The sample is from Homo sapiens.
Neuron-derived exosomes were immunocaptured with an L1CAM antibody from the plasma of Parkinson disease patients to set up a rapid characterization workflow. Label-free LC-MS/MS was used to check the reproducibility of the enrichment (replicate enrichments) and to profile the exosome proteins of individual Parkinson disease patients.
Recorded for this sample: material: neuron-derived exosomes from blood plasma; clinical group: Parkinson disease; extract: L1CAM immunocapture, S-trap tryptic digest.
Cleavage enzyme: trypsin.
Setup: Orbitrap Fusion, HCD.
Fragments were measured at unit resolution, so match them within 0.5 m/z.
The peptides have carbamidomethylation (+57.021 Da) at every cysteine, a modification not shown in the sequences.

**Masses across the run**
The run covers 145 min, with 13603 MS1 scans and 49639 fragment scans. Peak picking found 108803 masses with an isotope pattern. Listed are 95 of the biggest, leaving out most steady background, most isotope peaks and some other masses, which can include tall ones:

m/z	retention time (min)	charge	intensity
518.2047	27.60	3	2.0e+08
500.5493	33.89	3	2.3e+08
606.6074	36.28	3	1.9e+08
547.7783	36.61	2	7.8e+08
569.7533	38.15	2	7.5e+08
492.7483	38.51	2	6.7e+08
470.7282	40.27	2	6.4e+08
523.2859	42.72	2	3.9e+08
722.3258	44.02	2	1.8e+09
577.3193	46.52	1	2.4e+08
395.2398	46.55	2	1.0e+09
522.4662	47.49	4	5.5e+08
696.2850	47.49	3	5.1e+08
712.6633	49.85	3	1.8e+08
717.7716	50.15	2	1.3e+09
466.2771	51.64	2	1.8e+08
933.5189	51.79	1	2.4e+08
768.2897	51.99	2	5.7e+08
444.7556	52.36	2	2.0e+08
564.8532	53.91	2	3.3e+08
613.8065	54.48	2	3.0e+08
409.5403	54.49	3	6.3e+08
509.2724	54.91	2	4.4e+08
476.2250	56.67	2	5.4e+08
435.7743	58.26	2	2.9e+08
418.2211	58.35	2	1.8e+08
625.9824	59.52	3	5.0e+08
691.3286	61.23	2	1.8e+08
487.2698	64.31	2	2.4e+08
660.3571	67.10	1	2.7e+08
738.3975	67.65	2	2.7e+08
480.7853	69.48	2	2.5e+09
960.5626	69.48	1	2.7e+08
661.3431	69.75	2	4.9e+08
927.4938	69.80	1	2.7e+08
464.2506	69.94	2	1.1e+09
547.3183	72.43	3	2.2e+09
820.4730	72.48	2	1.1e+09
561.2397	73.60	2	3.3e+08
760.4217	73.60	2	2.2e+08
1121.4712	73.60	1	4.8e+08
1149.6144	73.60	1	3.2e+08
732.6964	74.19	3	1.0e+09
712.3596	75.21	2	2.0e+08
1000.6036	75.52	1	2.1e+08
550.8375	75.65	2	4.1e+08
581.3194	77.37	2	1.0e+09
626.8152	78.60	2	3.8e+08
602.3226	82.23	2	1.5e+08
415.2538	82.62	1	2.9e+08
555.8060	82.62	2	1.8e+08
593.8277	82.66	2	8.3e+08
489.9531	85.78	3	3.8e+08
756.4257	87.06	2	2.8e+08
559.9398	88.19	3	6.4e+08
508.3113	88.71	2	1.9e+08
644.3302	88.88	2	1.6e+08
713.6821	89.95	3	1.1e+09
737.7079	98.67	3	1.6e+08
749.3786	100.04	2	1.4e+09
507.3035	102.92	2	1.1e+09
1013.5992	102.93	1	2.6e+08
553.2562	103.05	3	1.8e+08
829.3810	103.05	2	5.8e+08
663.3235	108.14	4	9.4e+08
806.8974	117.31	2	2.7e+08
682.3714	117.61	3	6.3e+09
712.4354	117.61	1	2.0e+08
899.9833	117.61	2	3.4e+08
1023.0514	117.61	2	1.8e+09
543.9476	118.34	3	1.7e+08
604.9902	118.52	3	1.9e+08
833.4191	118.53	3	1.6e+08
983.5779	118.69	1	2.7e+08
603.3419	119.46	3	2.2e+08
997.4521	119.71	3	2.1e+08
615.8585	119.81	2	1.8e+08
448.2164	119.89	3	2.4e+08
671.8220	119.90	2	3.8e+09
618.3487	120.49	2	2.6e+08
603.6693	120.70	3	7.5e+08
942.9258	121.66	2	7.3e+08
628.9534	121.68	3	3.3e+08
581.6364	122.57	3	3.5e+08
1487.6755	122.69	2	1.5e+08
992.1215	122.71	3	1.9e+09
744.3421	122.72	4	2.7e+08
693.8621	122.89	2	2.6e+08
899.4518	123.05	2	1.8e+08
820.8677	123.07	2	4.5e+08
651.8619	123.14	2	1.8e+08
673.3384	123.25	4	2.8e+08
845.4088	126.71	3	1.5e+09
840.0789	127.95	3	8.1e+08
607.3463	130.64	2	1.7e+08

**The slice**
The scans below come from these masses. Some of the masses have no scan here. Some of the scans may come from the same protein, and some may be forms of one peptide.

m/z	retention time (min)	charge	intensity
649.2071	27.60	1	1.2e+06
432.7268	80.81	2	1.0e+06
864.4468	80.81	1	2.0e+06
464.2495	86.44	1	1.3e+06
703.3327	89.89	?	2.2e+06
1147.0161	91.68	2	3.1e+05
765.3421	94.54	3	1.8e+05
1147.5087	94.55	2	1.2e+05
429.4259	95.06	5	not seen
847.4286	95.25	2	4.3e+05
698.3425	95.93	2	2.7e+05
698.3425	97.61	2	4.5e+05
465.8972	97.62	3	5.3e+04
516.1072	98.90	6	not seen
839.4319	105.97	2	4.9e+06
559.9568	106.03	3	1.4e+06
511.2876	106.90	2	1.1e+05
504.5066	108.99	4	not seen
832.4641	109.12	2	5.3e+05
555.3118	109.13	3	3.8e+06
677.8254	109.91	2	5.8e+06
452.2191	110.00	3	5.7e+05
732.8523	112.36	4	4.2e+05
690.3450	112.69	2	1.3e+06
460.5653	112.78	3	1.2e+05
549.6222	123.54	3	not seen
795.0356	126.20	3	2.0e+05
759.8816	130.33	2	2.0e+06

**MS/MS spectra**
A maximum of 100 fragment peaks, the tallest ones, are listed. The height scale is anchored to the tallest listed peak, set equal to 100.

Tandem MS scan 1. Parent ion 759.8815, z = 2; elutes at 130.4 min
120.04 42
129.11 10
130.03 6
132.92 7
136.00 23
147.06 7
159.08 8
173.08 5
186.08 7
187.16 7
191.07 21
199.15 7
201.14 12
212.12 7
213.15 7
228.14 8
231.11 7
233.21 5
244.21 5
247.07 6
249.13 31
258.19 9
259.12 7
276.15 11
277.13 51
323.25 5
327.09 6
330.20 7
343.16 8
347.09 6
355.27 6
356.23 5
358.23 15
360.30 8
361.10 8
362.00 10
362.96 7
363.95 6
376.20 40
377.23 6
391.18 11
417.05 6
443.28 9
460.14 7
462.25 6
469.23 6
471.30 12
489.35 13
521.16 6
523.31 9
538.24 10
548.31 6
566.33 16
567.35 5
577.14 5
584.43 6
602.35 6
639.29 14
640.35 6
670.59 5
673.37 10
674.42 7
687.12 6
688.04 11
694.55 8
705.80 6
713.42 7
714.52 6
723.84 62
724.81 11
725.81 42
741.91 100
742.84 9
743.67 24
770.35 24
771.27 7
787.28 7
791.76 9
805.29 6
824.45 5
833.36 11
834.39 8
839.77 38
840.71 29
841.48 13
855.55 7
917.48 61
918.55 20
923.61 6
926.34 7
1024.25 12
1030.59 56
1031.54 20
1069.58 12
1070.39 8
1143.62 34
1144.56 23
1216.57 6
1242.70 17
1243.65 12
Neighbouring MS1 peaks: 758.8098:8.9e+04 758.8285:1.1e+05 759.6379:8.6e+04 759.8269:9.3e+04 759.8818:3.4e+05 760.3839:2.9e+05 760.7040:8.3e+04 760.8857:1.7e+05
Putative peptide: EFVLLFMTFDEK 0.99
From: Coagulation factor V (F5, P12259)
Assignments:
147.06: y1 +K
276.15: y2 +E
391.18: y3 +D
538.24: y4 +F
639.29: y5 +T
770.35: y6 +M
917.48: y7 +F
1030.59: y8 +L
1143.62: y9 +L
1242.70: y10 +V
277.13: b2 +EF
376.20: b3 +V
489.35: b4 +L
602.35: b5 +L
1243.65: b10
129.11: y1-H2O
258.19: y2-H2O
521.16: y4-NH3
358.23: b3-H2O
471.30: b4-H2O
584.43: b5-H2O
249.13: a2
120.04: F immonium
377.23: b3+i
640.35: y5+i
771.27: y6+i
918.55: y7+i
1031.54: y8+i
1144.56: y9+i

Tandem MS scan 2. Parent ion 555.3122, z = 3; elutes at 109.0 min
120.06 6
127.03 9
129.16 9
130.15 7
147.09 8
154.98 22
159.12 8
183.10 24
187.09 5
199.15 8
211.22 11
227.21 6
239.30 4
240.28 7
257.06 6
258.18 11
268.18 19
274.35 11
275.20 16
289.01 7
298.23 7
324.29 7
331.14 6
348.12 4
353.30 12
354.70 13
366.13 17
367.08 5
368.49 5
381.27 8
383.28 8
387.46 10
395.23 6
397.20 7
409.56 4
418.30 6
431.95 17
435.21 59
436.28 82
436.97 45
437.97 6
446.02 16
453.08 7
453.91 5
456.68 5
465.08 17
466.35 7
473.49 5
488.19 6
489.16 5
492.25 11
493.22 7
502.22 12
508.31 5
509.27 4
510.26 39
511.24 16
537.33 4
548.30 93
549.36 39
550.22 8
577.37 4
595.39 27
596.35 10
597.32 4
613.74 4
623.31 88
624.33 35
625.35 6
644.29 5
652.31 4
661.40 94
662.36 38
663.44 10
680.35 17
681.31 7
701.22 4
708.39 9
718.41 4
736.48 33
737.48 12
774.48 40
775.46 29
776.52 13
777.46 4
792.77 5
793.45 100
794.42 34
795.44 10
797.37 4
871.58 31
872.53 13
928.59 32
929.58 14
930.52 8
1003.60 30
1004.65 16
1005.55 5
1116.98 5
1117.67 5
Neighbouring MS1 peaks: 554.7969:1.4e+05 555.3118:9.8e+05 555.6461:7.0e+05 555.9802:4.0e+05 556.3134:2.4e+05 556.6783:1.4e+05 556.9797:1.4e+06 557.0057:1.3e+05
Putative peptide: DIHSGLIGPLLICQK 0.99
From: Coagulation factor V (F5, P12259)
Assignments:
147.09: y1 +K
275.20: y2 +Q
435.21: y3 +C
548.30: y4 +I
661.40: y5 +L
774.48: y6 +L
871.58: y7 +P
436.28: y7²⁺
928.59: y8 +G
465.08: y8²⁺
366.13: b3 +DIH
227.21: b4²⁺ +S
510.26: b5 +G
623.31: b6 +L
736.48: b7 +I
793.45: b8 +G
397.20: b8²⁺
446.02: b9²⁺ +P
1003.60: b10 +L
502.22: b10²⁺
129.16: y1-H2O
258.18: y2-NH3
211.22: b2-H2O
492.25: b5-H2O
595.39: a6
367.08: b3+i
511.24: b5+i
549.36: y4+i
624.33: b6+i
662.36: y5+i
737.48: b7+i
794.42: b8+i
929.58: y8+i
1004.65: b10+i

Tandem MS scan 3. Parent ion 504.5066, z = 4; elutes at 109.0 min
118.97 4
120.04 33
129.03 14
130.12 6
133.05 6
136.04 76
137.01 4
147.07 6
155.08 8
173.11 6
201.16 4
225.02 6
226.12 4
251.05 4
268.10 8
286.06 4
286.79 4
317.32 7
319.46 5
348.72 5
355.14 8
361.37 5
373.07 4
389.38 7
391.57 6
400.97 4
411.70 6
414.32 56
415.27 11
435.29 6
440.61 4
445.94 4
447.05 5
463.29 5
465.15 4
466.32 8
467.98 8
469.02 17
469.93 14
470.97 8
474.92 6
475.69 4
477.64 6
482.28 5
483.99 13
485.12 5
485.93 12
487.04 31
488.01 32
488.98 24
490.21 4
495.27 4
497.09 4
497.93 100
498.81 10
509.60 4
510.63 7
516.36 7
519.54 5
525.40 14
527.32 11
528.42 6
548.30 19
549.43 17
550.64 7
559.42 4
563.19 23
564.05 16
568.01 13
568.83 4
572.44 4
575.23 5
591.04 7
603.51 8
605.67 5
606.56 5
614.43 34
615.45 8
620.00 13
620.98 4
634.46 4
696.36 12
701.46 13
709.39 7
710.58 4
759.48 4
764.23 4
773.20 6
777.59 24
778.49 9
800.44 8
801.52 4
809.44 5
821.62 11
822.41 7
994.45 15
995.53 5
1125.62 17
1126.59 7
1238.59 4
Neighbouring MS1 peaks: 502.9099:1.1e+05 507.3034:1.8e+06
Putative peptide: SHEFHAIN(+0.98)GMIYSLPGLK 0.95
From: Coagulation factor V (F5, P12259)
Assignments:
147.07: y1 +K
317.32: y3 +GL
414.32: y4 +P
527.32: y5 +L
614.43: y6 +S
777.59: y7 +Y
709.39: b6
994.45: b9 +IN(+0.98)G
497.93: b9²⁺
1125.62: b10 +M
563.19: b10²⁺
1238.59: b11 +I
620.00: b11²⁺
701.46: b12²⁺ +Y
759.48: y7-H2O
120.04: F immonium
136.04: Y immonium
415.27: y4+i
615.45: y6+i
710.58: b6+i
778.49: y7+i
995.53: b9+i
1126.59: b10+i

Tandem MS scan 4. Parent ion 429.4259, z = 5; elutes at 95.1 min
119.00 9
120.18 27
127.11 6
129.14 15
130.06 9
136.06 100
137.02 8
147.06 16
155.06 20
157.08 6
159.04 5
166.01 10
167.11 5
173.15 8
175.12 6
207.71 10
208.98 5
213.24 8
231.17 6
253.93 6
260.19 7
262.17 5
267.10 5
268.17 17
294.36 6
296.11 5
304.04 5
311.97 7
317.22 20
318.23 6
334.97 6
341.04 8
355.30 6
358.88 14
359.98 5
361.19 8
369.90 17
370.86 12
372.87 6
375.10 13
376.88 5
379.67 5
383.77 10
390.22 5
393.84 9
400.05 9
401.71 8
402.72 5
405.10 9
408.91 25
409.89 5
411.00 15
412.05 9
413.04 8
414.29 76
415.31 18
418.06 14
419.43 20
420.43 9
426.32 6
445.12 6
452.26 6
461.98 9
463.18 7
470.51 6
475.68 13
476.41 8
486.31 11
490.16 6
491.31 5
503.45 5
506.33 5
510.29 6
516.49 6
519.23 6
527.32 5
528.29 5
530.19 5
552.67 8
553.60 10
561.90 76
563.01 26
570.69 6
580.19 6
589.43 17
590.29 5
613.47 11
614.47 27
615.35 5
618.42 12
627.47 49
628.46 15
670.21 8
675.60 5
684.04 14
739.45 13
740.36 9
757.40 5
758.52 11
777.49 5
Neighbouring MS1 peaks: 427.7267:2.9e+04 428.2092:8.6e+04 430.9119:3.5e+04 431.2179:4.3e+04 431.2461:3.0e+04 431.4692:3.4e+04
Against scan 3, the neutral mass is about 128.10 Da heavier. Recurring here: that scan's y1, y3, y4, y5, y6 and y7. Moved by the same mass, divided by the ion's charge: that scan's b9²⁺ to 561.90 (b10²⁺ here), b10²⁺ to 627.47 (b11²⁺ here), b11²⁺ to 684.04 (b12²⁺ here).
Putative peptide: KSHEFHAIN(+0.98)GMIYSLPGLK 0.90
From: Coagulation factor V (F5, P12259)
Assignments:
147.06: y1 +K
260.19: y2 +L
317.22: y3 +G
414.29: y4 +P
527.32: y5 +L
614.47: y6 +S
777.49: y7 +Y
383.77: b6²⁺
419.43: b7²⁺ +A
561.90: b10²⁺ +IN(+0.98)G
627.47: b11²⁺ +M
684.04: b12²⁺ +I
129.14: y1-H2O
120.18: F immonium
136.06: Y immonium
415.31: y4+i
615.35: y6+i

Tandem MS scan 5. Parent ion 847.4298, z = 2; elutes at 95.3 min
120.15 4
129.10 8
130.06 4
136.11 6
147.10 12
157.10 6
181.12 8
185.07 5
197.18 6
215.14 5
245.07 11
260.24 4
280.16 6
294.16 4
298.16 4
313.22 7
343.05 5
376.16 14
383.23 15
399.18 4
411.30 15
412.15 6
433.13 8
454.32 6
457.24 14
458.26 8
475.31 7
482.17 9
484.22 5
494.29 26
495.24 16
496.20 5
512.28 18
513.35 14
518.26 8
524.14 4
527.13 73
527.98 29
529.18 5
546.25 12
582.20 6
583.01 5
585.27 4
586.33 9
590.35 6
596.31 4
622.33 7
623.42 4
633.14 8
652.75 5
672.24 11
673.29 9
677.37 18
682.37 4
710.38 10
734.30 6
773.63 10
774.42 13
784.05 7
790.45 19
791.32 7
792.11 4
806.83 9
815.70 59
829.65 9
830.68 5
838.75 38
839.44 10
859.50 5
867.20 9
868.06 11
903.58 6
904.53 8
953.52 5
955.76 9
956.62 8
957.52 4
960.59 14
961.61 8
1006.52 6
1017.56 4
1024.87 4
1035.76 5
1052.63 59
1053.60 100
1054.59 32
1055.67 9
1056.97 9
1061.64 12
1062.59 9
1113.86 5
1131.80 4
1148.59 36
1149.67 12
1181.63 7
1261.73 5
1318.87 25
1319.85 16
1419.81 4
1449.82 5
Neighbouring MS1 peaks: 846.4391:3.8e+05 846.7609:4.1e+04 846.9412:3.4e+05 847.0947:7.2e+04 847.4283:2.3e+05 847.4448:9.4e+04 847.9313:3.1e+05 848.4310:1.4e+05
Putative peptide: M(+15.99)PMGLSTGIISDSQIK 0.90 / MPM(+15.99)GLSTGIISDSQIK 0.10
The site of the modification is ambiguous.
From: Coagulation factor V (F5, P12259)
Assignments, assuming the first:
147.10: y1 +K
260.24: y2 +I
475.31: y4 +SQ
590.35: y5 +D
677.37: y6 +S
790.45: y7 +I
903.58: y8 +I
960.59: y9 +G
1061.64: y10 +T
1148.59: y11 +S
1261.73: y12 +L
1318.87: y13 +G
1449.82: y14 +M
245.07: b2 +M(+15.99)P
376.16: b3 +M
433.13: b4 +G
546.25: b5 +L
734.30: b7 +ST
791.32: b8 +G
904.53: b9 +I
1017.56: b10 +I
129.10: y1-H2O
457.24: y4-H2O
120.15: a1
518.26: a5
838.75: parent-H2O²⁺
961.61: y9+i
1062.59: y10+i
1149.67: y11+i
1319.85: y13+i

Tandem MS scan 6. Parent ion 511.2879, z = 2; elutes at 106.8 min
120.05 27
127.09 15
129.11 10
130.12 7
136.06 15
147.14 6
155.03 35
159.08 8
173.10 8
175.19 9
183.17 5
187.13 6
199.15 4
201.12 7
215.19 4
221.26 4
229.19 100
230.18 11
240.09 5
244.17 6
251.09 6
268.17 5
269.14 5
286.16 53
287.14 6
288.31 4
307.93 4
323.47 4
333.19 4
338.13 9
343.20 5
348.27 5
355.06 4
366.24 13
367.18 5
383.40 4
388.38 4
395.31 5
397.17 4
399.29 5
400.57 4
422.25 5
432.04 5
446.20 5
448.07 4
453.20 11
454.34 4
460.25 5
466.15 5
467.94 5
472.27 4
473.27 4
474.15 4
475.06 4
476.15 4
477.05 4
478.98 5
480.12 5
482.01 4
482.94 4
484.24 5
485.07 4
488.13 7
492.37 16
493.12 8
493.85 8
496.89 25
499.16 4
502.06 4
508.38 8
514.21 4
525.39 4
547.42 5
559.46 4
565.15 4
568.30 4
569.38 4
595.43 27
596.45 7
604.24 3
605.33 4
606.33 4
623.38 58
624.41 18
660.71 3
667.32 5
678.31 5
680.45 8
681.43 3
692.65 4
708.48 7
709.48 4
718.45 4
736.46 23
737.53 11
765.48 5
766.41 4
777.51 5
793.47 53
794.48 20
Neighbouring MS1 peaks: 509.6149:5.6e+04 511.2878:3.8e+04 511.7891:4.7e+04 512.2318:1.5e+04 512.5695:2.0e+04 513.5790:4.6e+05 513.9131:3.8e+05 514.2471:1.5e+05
Compared with scan 2, the neutral mass is about 642.35 Da lighter. Shared peaks include that scan's b3, b6 and b7. Moved by the same mass: scan 2's y8 to 286.16 (y3 here).
Putative peptide: DIHSGLIGPL 0.99
From: Coagulation factor V (F5, P12259)
Assignments:
286.16: y3 +GPL
399.29: y4 +I
569.38: y6 +GL
793.47: y8 +HS
366.24: b3 +DIH
453.20: b4 +S
623.38: b6 +GL
736.46: b7 +I
268.17: y3-H2O
348.27: b3-H2O
605.33: b6-H2O
718.45: b7-H2O
201.12: a2
338.13: a3
229.19: y2 or b2
454.34: b4+i
624.41: b6+i
737.53: b7+i
794.48: y8+i

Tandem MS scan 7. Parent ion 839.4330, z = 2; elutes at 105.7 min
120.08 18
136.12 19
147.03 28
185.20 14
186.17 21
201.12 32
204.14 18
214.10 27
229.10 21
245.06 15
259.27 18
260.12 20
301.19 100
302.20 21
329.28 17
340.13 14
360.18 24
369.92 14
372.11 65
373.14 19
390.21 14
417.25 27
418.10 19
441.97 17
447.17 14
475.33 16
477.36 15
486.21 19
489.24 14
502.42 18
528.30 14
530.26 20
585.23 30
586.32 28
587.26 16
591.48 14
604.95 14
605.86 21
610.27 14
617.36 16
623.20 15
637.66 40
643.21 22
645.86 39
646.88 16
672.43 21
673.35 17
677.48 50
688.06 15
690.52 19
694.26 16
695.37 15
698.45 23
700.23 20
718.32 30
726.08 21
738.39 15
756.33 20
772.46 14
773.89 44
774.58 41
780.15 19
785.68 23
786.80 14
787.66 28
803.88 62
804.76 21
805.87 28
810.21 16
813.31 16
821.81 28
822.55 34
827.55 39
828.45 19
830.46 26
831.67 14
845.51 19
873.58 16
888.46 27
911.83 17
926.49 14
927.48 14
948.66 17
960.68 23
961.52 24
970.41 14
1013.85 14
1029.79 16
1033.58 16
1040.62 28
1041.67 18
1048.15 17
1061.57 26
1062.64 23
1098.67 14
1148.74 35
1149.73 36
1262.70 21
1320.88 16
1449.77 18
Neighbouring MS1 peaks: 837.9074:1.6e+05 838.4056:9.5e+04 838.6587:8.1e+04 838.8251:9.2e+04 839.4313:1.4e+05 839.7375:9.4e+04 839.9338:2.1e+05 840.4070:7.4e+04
Compared with scan 5, this peptide measures about 15.99 Da lighter. Recurring here: that scan's y1, y2, y4, y6, y9, y10, y11 and y14. Moved by the same mass: that scan's b2 to 229.10, b3 to 360.18, b4 to 417.25, b5 to 530.26, b7 to 718.32.
Putative peptide: MPMGLSTGIISDSQIK 0.99
From: Coagulation factor V (F5, P12259)
Assignments:
147.03: y1 +K
260.12: y2 +I
475.33: y4 +SQ
677.48: y6 +SD
960.68: y9 +GII
1061.57: y10 +T
1148.74: y11 +S
1449.77: y14 +MGL
773.89: y15²⁺ +P
229.10: b2 +MP
360.18: b3 +M
417.25: b4 +G
530.26: b5 +L
617.36: b6 +S
718.32: b7 +T
888.46: b9 +GI
772.46: y7-H2O
700.23: b7-H2O
201.12: a2
830.46: parent-H2O²⁺

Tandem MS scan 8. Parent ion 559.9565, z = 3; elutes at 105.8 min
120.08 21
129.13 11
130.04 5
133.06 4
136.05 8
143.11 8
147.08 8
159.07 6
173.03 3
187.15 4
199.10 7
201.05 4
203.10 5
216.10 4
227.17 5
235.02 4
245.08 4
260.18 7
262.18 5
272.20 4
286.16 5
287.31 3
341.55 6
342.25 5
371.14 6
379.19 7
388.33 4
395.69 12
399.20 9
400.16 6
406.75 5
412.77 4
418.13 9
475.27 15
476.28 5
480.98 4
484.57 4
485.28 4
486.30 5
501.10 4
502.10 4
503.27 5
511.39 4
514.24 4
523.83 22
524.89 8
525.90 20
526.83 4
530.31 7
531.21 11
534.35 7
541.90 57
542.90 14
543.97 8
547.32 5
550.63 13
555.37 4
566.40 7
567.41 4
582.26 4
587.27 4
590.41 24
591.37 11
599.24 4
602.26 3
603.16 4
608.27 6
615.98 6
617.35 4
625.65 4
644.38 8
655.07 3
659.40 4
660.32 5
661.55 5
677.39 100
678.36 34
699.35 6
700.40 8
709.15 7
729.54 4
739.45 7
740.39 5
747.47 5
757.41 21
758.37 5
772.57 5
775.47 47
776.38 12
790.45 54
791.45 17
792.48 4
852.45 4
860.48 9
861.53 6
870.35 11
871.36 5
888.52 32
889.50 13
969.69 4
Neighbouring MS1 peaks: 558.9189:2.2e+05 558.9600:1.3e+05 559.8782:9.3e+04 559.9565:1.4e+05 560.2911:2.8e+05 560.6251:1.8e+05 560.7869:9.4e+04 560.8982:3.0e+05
The same neutral mass as scan 7, in a different charge state and at about the same time. Shared peaks include that scan's b5, b6, b9, y1, y2, y4 and y6.
Putative peptide: MPMGLSTGIISDSQIK 0.99
From: Coagulation factor V (F5, P12259)
Assignments:
147.08: y1 +K
260.18: y2 +I
475.27: y4 +SQ
590.41: y5 +D
677.39: y6 +S
790.45: y7 +I
395.69: y7²⁺
531.21: y10²⁺ +TGI
530.31: b5
617.35: b6 +S
775.47: b8 +TG
888.52: b9 +I
129.13: y1-H2O
659.40: y6-H2O
399.20: b4-H2O
700.40: b7-H2O
757.41: b8-H2O or b15-H2O²⁺
476.28: y4+i
591.37: y5+i
678.36: y6+i
776.38: b8+i
791.45: y7+i
889.50: b9+i

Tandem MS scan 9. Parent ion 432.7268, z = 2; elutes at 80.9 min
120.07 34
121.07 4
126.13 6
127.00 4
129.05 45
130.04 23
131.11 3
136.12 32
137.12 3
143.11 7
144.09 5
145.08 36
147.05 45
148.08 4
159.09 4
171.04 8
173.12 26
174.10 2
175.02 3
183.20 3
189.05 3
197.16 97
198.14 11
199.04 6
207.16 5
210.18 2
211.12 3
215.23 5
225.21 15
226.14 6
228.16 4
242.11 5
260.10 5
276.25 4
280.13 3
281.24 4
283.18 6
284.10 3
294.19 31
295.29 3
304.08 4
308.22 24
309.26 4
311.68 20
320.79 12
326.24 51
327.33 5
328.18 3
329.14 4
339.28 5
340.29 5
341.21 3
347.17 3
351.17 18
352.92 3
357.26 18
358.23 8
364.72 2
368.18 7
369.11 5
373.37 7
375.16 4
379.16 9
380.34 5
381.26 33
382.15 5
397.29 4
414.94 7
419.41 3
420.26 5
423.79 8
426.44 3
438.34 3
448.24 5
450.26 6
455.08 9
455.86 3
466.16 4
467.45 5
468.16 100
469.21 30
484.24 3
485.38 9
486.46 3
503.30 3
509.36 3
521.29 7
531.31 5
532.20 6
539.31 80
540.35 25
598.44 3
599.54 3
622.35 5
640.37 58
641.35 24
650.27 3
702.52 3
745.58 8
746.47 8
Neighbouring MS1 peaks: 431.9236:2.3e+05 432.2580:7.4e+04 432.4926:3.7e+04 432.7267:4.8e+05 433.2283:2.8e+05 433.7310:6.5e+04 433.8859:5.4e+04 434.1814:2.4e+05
Putative peptide: (-17.03)-QITASSFK 0.99
From: Coagulation factor V (F5, P12259)
Assignments:
147.05: y1 +K
294.19: y2 +F
381.26: y3 +S
468.16: y4 +S
539.31: y5 +A
640.37: y6 +T
320.79: y6²⁺
225.21: b2 +(-17.03)-QI
326.24: b3 +T
397.29: b4 +A
484.24: b5 +S
129.05: y1-H2O
450.26: y4-H2O
521.29: y5-H2O
622.35: y6-H2O
311.68: y6-H2O²⁺
207.16: b2-H2O
308.22: b3-H2O
379.16: b4-H2O
197.16: a2
423.79: parent-H2O²⁺
120.07: F immonium
382.15: y3+i
469.21: y4+i
540.35: y5+i
641.35: y6+i

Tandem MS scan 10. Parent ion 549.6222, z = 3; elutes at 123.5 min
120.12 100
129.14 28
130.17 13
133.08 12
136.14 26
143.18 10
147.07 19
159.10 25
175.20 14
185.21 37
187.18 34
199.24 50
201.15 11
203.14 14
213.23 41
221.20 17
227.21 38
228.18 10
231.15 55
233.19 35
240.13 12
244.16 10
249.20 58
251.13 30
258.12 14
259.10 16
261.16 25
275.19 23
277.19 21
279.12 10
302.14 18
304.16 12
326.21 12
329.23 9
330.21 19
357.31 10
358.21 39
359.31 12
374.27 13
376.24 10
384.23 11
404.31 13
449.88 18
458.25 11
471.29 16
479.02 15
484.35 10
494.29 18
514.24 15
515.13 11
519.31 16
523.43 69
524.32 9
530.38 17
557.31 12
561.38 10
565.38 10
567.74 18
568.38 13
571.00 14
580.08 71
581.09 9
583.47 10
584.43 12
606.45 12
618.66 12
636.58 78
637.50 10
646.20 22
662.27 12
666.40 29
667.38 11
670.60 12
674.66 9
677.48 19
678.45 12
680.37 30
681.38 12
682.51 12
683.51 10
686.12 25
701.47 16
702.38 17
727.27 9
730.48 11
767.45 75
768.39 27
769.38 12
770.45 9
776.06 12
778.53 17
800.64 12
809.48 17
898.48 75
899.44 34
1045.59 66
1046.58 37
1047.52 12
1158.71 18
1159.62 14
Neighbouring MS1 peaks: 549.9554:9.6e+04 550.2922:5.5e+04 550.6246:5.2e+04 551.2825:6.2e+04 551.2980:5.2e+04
Compared with scan 1, this peptide measures about 128.10 Da heavier. The peaks in common include scan 1's b2, b3 and y1. Moved by the same mass: scan 1's y2 to 404.31 (y3 here), y3 to 519.31 (y4 here), y4 to 666.40 (y5 here), y5 to 767.45 (y6 here), y6 to 898.48 (y7 here).
Putative peptide: EFVLLFMTFDEKK 0.99
From: Coagulation factor V (F5, P12259)
Assignments:
147.07: y1 +K
275.19: y2 +K
404.31: y3 +E
519.31: y4 +D
666.40: y5 +F
767.45: y6 +T
384.23: y6²⁺
898.48: y7 +M
449.88: y7²⁺
1045.59: y8 +F
523.43: y8²⁺
1158.71: y9 +L
580.08: y9²⁺
636.58: y10²⁺ +L
686.12: y11²⁺ +V
277.19: b2 +EF
376.24: b3 +V
358.21: b3-H2O
471.29: b4-H2O
584.43: b5-H2O
249.20: a2
120.12: F immonium
359.31: b3-H2O+i
667.38: y5+i
768.39: y6+i
899.44: y7+i
1046.58: y8+i
1159.62: y9+i

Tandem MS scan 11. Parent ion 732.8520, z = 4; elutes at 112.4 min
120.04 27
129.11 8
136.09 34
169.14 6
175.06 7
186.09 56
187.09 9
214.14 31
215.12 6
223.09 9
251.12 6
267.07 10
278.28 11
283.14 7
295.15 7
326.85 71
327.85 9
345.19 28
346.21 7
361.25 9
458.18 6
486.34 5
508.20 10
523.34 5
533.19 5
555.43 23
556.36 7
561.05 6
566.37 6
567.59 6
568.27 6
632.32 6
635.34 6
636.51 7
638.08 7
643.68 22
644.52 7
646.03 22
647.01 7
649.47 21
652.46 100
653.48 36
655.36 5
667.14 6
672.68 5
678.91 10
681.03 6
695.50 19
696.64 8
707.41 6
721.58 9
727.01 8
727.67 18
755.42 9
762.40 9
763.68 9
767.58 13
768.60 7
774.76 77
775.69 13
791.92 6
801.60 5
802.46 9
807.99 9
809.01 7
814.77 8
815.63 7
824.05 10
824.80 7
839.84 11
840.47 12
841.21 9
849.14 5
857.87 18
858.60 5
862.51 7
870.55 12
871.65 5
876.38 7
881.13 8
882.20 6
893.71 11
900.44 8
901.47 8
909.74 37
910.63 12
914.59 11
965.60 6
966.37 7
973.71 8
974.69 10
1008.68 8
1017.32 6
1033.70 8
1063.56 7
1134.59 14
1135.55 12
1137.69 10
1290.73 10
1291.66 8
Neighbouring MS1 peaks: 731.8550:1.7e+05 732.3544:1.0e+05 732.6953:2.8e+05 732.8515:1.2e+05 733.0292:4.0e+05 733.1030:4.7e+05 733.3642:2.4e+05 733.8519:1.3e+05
Putative peptide: NVMYFN(+0.98)GNSDASTIKENQFDPPIVAR 0.60 / NVMYFNGN(+0.98)SDASTIKENQFDPPIVAR 0.20 / N(+0.98)VMYFNGNSDASTIKENQFDPPIVAR 0.05
The site of the modification is ambiguous.
From: Coagulation factor V (F5, P12259)
Assignments, assuming the first:
175.06: y1 +R
555.43: y5
278.28: y5²⁺
652.46: y6 +P
326.85: y6²⁺
767.58: y7 +D
914.59: y8 +F
707.41: y12²⁺
814.77: y14²⁺ +TI
857.87: y15²⁺ +S
893.71: y16²⁺ +A
1137.69: y21²⁺
807.99: y22³⁺ +F
214.14: b2 +NV
508.20: b4 +MY
655.36: b5 +F
186.09: a2
345.19: b3 or y3
120.04: F immonium
136.09: Y immonium
556.36: y5+i
653.48: y6+i
768.60: y7+i

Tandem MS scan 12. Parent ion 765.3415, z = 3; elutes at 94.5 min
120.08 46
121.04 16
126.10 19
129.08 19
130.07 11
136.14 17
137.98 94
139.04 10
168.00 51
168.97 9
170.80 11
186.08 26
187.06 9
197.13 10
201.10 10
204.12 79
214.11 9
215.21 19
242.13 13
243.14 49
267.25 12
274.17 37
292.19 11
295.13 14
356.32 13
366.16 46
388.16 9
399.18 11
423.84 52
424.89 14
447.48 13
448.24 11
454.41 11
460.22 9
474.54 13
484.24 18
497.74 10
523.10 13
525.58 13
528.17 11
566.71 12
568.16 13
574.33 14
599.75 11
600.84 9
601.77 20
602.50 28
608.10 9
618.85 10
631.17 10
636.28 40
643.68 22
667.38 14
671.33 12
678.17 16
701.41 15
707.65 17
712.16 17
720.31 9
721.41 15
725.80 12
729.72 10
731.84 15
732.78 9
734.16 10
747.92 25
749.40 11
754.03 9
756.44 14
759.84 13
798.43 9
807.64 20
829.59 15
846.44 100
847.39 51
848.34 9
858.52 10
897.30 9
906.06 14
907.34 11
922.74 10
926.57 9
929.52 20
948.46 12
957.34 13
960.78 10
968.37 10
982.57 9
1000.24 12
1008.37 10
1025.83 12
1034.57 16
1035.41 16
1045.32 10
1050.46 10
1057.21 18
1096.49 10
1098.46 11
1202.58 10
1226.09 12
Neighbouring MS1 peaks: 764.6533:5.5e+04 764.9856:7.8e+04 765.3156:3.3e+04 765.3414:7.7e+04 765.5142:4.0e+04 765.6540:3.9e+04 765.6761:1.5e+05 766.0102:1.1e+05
Putative peptide: LELQGCEVNGCSTPLGMEN(+0.98)GK 0.98
From: Coagulation factor V (F5, P12259)
Assignments:
204.12: y2 +GK
448.24: y4 +EN(+0.98)
636.28: y6 +GM
749.40: y7 +L
846.44: y8 +P
423.84: y8²⁺
1034.57: y10 +ST
906.06: y17²⁺
243.14: b2 +LE
356.32: b3 +L
484.24: b4 +Q
701.41: b6 +GC
858.52: b16²⁺
129.08: y1-H2O
929.52: b8 or y9-H2O
847.39: y8+i

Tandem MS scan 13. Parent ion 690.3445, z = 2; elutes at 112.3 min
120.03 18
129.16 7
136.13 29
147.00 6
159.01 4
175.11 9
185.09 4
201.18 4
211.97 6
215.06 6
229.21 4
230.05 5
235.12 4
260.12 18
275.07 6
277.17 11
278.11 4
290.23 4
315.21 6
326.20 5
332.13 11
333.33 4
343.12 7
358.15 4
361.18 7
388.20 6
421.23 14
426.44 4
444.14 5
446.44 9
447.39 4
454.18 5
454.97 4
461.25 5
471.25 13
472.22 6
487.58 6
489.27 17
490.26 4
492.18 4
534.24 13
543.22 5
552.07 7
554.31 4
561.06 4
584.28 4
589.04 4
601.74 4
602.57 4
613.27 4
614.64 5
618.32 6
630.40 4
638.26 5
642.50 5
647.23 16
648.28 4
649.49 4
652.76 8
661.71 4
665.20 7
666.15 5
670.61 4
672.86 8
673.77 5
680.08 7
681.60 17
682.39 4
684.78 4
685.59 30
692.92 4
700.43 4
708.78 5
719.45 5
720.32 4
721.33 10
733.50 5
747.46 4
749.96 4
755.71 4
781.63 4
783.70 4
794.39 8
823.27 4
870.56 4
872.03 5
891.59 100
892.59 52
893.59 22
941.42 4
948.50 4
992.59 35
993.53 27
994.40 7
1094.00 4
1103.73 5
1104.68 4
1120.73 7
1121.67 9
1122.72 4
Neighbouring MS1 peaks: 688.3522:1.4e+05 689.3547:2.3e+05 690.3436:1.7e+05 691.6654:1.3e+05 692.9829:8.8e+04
Putative peptide: AGMQTPFLIMDR 0.99
From: Coagulation factor V (F5, P12259)
Assignments:
175.11: y1 +R
290.23: y2 +D
421.23: y3 +M
534.24: y4 +I
647.23: y5 +L
794.39: y6 +F
891.59: y7 +P
446.44: y7²⁺
992.59: y8 +T
129.16: b2 +AG
260.12: b3 +M
388.20: b4 +Q
489.27: b5 +T
471.25: b5-H2O
941.42: b9-H2O
461.25: a5
681.60: parent-H2O²⁺
120.03: F immonium
490.26: b5+i
648.28: y5+i
892.59: y7+i
993.53: y8+i

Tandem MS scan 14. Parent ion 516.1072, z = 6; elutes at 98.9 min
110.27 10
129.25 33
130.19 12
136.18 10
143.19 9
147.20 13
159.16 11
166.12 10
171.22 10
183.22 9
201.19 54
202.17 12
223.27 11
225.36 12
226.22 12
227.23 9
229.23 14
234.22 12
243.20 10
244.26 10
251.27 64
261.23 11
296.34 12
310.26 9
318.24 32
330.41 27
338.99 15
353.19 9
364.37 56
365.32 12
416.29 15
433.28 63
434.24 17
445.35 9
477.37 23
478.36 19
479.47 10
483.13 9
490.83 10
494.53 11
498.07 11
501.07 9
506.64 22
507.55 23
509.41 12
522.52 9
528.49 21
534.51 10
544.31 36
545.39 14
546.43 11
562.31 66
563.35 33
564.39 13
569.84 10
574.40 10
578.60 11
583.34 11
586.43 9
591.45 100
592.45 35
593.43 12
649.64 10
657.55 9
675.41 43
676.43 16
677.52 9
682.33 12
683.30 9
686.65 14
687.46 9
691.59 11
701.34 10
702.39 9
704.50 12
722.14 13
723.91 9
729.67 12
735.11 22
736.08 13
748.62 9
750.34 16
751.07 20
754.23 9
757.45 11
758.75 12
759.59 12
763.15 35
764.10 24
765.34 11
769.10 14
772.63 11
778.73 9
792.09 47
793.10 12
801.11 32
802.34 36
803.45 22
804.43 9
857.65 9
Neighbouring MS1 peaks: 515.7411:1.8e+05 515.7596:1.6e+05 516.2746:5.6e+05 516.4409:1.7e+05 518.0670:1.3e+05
Putative peptide: LHLLNIGGSQDIHVVHFHGQTLLEN(+0.98)GNK 0.95
From: Coagulation factor V (F5, P12259)
Assignments:
147.20: y1 +K
261.23: y2 +N
318.24: y3 +G
433.28: y4 +N(+0.98)
562.31: y5 +E
675.41: y6 +L
251.27: b2 +LH
364.37: b3 +L
477.37: b4 +L
591.45: b5 +N
704.50: b6 +I
129.25: y1-H2O
243.20: y2-H2O
416.29: y4-NH3
574.40: b5-NH3
223.27: a2
365.32: b3+i
434.24: y4+i
563.35: y5+i
592.45: b5+i
676.43: y6+i

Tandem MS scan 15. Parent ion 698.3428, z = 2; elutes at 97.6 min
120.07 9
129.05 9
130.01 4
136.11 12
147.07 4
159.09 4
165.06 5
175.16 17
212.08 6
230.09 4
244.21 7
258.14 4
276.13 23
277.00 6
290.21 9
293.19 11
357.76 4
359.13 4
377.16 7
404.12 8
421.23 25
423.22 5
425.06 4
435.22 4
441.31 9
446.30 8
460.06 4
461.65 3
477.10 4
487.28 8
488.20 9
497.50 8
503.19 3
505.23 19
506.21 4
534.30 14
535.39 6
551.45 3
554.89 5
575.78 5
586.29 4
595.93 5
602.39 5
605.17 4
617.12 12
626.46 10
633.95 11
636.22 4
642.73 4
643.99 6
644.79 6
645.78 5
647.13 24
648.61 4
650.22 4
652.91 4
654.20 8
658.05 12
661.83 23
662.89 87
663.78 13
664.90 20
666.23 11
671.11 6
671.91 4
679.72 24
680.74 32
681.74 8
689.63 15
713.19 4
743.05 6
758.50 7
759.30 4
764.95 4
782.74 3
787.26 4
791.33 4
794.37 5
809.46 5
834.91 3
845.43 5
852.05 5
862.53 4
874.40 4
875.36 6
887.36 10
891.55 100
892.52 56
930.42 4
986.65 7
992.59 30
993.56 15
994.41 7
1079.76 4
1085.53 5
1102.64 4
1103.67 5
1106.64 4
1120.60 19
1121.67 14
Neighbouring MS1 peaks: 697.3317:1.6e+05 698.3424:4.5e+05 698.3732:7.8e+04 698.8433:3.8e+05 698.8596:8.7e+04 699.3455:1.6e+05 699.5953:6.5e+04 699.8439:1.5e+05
Relative to scan 13, this peptide measures about 16.00 Da heavier. Recurring here: scan 13's y1, y2, y3, y4, y6, y7, y7²⁺ and y8. Shifted by that mass: that scan's b3 to 276.13, b4 to 404.12, b5 to 505.23.
Putative peptide: AGM(+15.99)QTPFLIMDR 0.99
From: Coagulation factor V (F5, P12259)
Assignments:
175.16: y1 +R
290.21: y2 +D
421.23: y3 +M
534.30: y4 +I
794.37: y6 +FL
891.55: y7 +P
446.30: y7²⁺
992.59: y8 +T
1120.60: y9 +Q
662.89: y11²⁺ +GM(+15.99)
129.05: b2 +AG
276.13: b3 +M(+15.99)
404.12: b4 +Q
505.23: b5 +T
602.39: b6 +P
862.53: b8 +FL
1106.64: b10 +IM
1102.64: y9-H2O
1103.67: y9-NH3
258.14: b3-H2O
487.28: b5-H2O
488.20: b5-NH3
845.43: b8-NH3
689.63: parent-H2O²⁺
120.07: F immonium
506.21: b5+i
535.39: y4+i
892.52: y7+i
993.56: y8+i
1121.67: y9+i

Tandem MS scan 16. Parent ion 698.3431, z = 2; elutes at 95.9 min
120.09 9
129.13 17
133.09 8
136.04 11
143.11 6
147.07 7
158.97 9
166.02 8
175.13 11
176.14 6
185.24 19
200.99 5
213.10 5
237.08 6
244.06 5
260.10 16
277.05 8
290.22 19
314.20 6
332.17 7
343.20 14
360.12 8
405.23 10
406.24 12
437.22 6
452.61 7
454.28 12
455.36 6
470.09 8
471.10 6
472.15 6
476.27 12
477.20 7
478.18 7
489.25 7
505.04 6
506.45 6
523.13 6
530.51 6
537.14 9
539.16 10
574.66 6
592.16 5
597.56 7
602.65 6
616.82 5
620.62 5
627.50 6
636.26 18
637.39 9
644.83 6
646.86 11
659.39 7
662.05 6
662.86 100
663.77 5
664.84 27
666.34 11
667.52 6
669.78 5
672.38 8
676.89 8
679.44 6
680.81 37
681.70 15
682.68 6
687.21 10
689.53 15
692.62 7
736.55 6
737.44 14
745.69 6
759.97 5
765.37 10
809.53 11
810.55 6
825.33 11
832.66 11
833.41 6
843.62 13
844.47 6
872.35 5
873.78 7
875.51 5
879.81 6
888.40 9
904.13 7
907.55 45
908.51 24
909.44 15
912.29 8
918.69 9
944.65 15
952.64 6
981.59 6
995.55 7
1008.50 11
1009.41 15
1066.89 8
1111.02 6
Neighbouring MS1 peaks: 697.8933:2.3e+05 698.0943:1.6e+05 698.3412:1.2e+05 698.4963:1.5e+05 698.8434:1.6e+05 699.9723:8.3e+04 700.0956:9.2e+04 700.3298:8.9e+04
Same precursor as scan 15, but 2 min earlier. A modification may sit on another residue here, which would move the fragments between the two sites. Shared peaks include scan 15's b2, y1, y2 and y11²⁺.
Putative peptide: AGMQTPFLIM(+15.99)DR 0.99
From: Coagulation factor V (F5, P12259)
Assignments:
175.13: y1 +R
290.22: y2 +D
437.22: y3 +M(+15.99)
907.55: y7
454.28: y7²⁺
1008.50: y8 +T
662.86: y11²⁺ +GMQ
129.13: b2 +AG
260.10: b3 +M
489.25: b5 +QT
472.15: b5-NH3
360.12: a4
689.53: parent-H2O²⁺
120.09: F immonium
908.51: y7+i

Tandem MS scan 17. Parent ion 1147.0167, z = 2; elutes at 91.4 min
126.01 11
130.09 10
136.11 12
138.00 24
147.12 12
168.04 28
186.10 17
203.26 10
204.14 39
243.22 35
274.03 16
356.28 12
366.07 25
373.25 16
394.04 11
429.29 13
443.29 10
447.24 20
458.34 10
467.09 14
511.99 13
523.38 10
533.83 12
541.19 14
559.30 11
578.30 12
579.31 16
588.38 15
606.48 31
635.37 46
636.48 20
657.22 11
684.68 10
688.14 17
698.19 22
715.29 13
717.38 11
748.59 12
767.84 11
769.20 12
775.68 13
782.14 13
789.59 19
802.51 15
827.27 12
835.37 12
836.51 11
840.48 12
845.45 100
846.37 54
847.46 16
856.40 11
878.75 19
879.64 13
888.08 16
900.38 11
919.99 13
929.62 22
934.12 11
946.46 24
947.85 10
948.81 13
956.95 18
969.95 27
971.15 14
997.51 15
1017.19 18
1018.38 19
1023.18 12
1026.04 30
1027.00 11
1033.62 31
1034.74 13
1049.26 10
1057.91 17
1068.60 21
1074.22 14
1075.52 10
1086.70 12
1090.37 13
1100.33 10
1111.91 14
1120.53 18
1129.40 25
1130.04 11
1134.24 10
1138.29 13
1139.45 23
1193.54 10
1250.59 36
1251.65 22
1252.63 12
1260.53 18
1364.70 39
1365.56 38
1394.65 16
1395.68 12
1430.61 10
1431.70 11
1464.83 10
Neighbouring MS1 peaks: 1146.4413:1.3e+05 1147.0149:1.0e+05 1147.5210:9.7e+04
Relative to scan 12, this peptide measures about 0.98 Da lighter. Shared peaks include scan 12's b2, b3 and y2.
Putative peptide: LELQGCEVNGCSTPLGMENGK 0.99
From: Coagulation factor V (F5, P12259)
Assignments:
147.12: y1 +K
204.14: y2 +G
447.24: y4 +EN
578.30: y5 +M
635.37: y6 +G
845.45: y8 +PL
946.46: y9 +T
1033.62: y10 +S
1193.54: y11 +C
1250.59: y12 +G
1364.70: y13 +N
1026.04: y19²⁺
243.22: b2 +LE
356.28: b3 +L
1260.53: b11
429.29: y4-H2O
523.38: b5-H2O
1430.61: b13-H2O
802.51: a7
1138.29: parent-H2O²⁺
636.48: y6+i
846.37: y8+i
1034.74: y10+i
1251.65: y12+i
1365.56: y13+i

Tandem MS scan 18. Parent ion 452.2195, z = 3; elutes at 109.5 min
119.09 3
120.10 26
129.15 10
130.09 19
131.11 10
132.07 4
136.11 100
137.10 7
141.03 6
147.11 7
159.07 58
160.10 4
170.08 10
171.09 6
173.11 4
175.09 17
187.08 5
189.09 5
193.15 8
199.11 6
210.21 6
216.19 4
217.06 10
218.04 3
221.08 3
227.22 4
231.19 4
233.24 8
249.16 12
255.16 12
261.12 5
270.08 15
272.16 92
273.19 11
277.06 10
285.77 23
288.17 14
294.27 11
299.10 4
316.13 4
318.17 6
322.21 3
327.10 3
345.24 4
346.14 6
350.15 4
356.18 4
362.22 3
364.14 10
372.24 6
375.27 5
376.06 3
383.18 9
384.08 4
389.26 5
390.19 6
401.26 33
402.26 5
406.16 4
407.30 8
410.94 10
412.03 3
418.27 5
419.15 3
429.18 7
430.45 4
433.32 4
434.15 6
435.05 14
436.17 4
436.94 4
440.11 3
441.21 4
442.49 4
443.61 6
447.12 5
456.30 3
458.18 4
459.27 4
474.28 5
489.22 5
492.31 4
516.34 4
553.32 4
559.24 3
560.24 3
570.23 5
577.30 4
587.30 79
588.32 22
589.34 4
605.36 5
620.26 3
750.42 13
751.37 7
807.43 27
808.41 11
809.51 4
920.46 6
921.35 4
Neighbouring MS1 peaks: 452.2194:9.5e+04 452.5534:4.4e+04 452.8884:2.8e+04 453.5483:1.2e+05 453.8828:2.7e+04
Putative peptide: ASEFLGYWEPR 0.99
From: Coagulation factor V (F5, P12259)
Assignments:
175.09: y1 +R
272.16: y2 +P
401.26: y3 +E
587.30: y4 +W
750.42: y5 +Y
807.43: y6 +G
920.46: y7 +L
288.17: b3 +ASE
435.05: b4 +F
605.36: b6 +LG
255.16: y2-NH3
383.18: y3-H2O
141.03: b2-H2O
270.08: b3-H2O
294.27: y4²⁺ or b6-H2O²⁺
120.10: F immonium
136.11: Y immonium
402.26: y3+i
436.17: b4+i
588.32: y4+i
751.37: y5+i
808.41: y6+i
921.35: y7+i

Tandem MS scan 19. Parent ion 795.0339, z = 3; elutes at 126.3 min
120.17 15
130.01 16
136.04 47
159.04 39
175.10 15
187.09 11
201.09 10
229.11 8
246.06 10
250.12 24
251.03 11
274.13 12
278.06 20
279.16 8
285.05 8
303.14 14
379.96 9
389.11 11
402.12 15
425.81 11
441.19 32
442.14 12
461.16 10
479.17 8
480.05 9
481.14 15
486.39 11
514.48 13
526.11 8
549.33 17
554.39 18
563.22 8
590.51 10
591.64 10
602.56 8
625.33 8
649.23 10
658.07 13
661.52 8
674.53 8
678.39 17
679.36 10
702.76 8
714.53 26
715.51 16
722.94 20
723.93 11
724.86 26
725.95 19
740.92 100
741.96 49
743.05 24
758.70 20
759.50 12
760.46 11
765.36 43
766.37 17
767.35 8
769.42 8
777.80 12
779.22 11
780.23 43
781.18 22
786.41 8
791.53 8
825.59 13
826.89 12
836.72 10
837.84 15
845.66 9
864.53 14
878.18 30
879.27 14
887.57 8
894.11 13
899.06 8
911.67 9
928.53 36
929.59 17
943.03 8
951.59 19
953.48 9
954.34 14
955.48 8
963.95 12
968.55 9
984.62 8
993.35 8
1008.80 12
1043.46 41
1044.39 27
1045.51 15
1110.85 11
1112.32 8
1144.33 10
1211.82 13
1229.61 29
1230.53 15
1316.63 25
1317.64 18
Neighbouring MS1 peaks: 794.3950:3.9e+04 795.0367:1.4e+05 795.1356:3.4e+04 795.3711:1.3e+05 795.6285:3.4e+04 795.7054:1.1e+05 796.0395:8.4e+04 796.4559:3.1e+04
Putative peptide: NYYIAAEEISWDYSEFVQR 0.99
From: Coagulation factor V (F5, P12259)
Assignments:
175.10: y1 +R
303.14: y2 +Q
549.33: y4 +FV
678.39: y5 +E
765.36: y6 +S
928.53: y7 +Y
1043.46: y8 +D
1229.61: y9 +W
1316.63: y10 +S
780.23: y12²⁺ +EI
278.06: b2 +NY
441.19: b3 +Y
625.33: b5 +IA
954.34: b8 +AEE
285.05: y2-H2O
250.12: a2
120.17: F immonium
136.04: Y immonium
159.04: W immonium
442.14: b3+i
766.37: y6+i
929.59: y7+i
955.48: b8+i
1044.39: y8+i
1230.53: y9+i
1317.64: y10+i

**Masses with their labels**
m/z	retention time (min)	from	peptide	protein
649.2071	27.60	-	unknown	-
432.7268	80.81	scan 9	(-17.03)-QITASSFK	F5
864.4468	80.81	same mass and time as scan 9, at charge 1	(-17.03)-QITASSFK	F5
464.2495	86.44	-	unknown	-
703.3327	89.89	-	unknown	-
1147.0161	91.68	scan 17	LELQGCEVNGCSTPLGMENGK	F5
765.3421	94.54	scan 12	LELQGCEVNGCSTPLGMEN(+0.98)GK	F5
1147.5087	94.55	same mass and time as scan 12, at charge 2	LELQGCEVNGCSTPLGMEN(+0.98)GK	F5
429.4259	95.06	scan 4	KSHEFHAIN(+0.98)GMIYSLPGLK	F5
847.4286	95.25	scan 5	M(+15.99)PMGLSTGIISDSQIK (site uncertain)	F5
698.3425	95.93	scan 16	AGMQTPFLIM(+15.99)DR	F5
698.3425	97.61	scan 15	AGM(+15.99)QTPFLIMDR	F5
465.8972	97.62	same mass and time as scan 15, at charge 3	AGM(+15.99)QTPFLIMDR	F5
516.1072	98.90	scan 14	LHLLNIGGSQDIHVVHFHGQTLLEN(+0.98)GNK	F5
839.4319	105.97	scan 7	MPMGLSTGIISDSQIK	F5
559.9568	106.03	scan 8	MPMGLSTGIISDSQIK	F5
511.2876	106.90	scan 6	DIHSGLIGPL	F5
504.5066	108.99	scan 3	SHEFHAIN(+0.98)GMIYSLPGLK	F5
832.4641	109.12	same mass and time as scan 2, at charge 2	DIHSGLIGPLLICQK	F5
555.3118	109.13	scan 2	DIHSGLIGPLLICQK	F5
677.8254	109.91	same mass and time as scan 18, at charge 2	ASEFLGYWEPR	F5
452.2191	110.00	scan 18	ASEFLGYWEPR	F5
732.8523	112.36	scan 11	NVMYFN(+0.98)GNSDASTIKENQFDPPIVAR (site uncertain)	F5
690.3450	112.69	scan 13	AGMQTPFLIMDR	F5
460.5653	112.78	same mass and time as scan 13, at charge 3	AGMQTPFLIMDR	F5
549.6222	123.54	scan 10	EFVLLFMTFDEKK	F5
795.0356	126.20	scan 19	NYYIAAEEISWDYSEFVQR	F5
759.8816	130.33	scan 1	EFVLLFMTFDEK	F5

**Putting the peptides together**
- Scans 1, 2, 3, 4, 5, 6, 7, 8, 9, 10, 11, 12, 13, 14, 15, 16, 17, 18 and 19: 14 peptides of Coagulation factor V (F5, P12259). These scans cover residues 1581-1599, 1739-1753, 1768-1780, 1801-1819, 1828-1855, 1894-1905, 1909-1935, 2014-2039, 2056-2076 and 2081-2088 of its 2224 residues.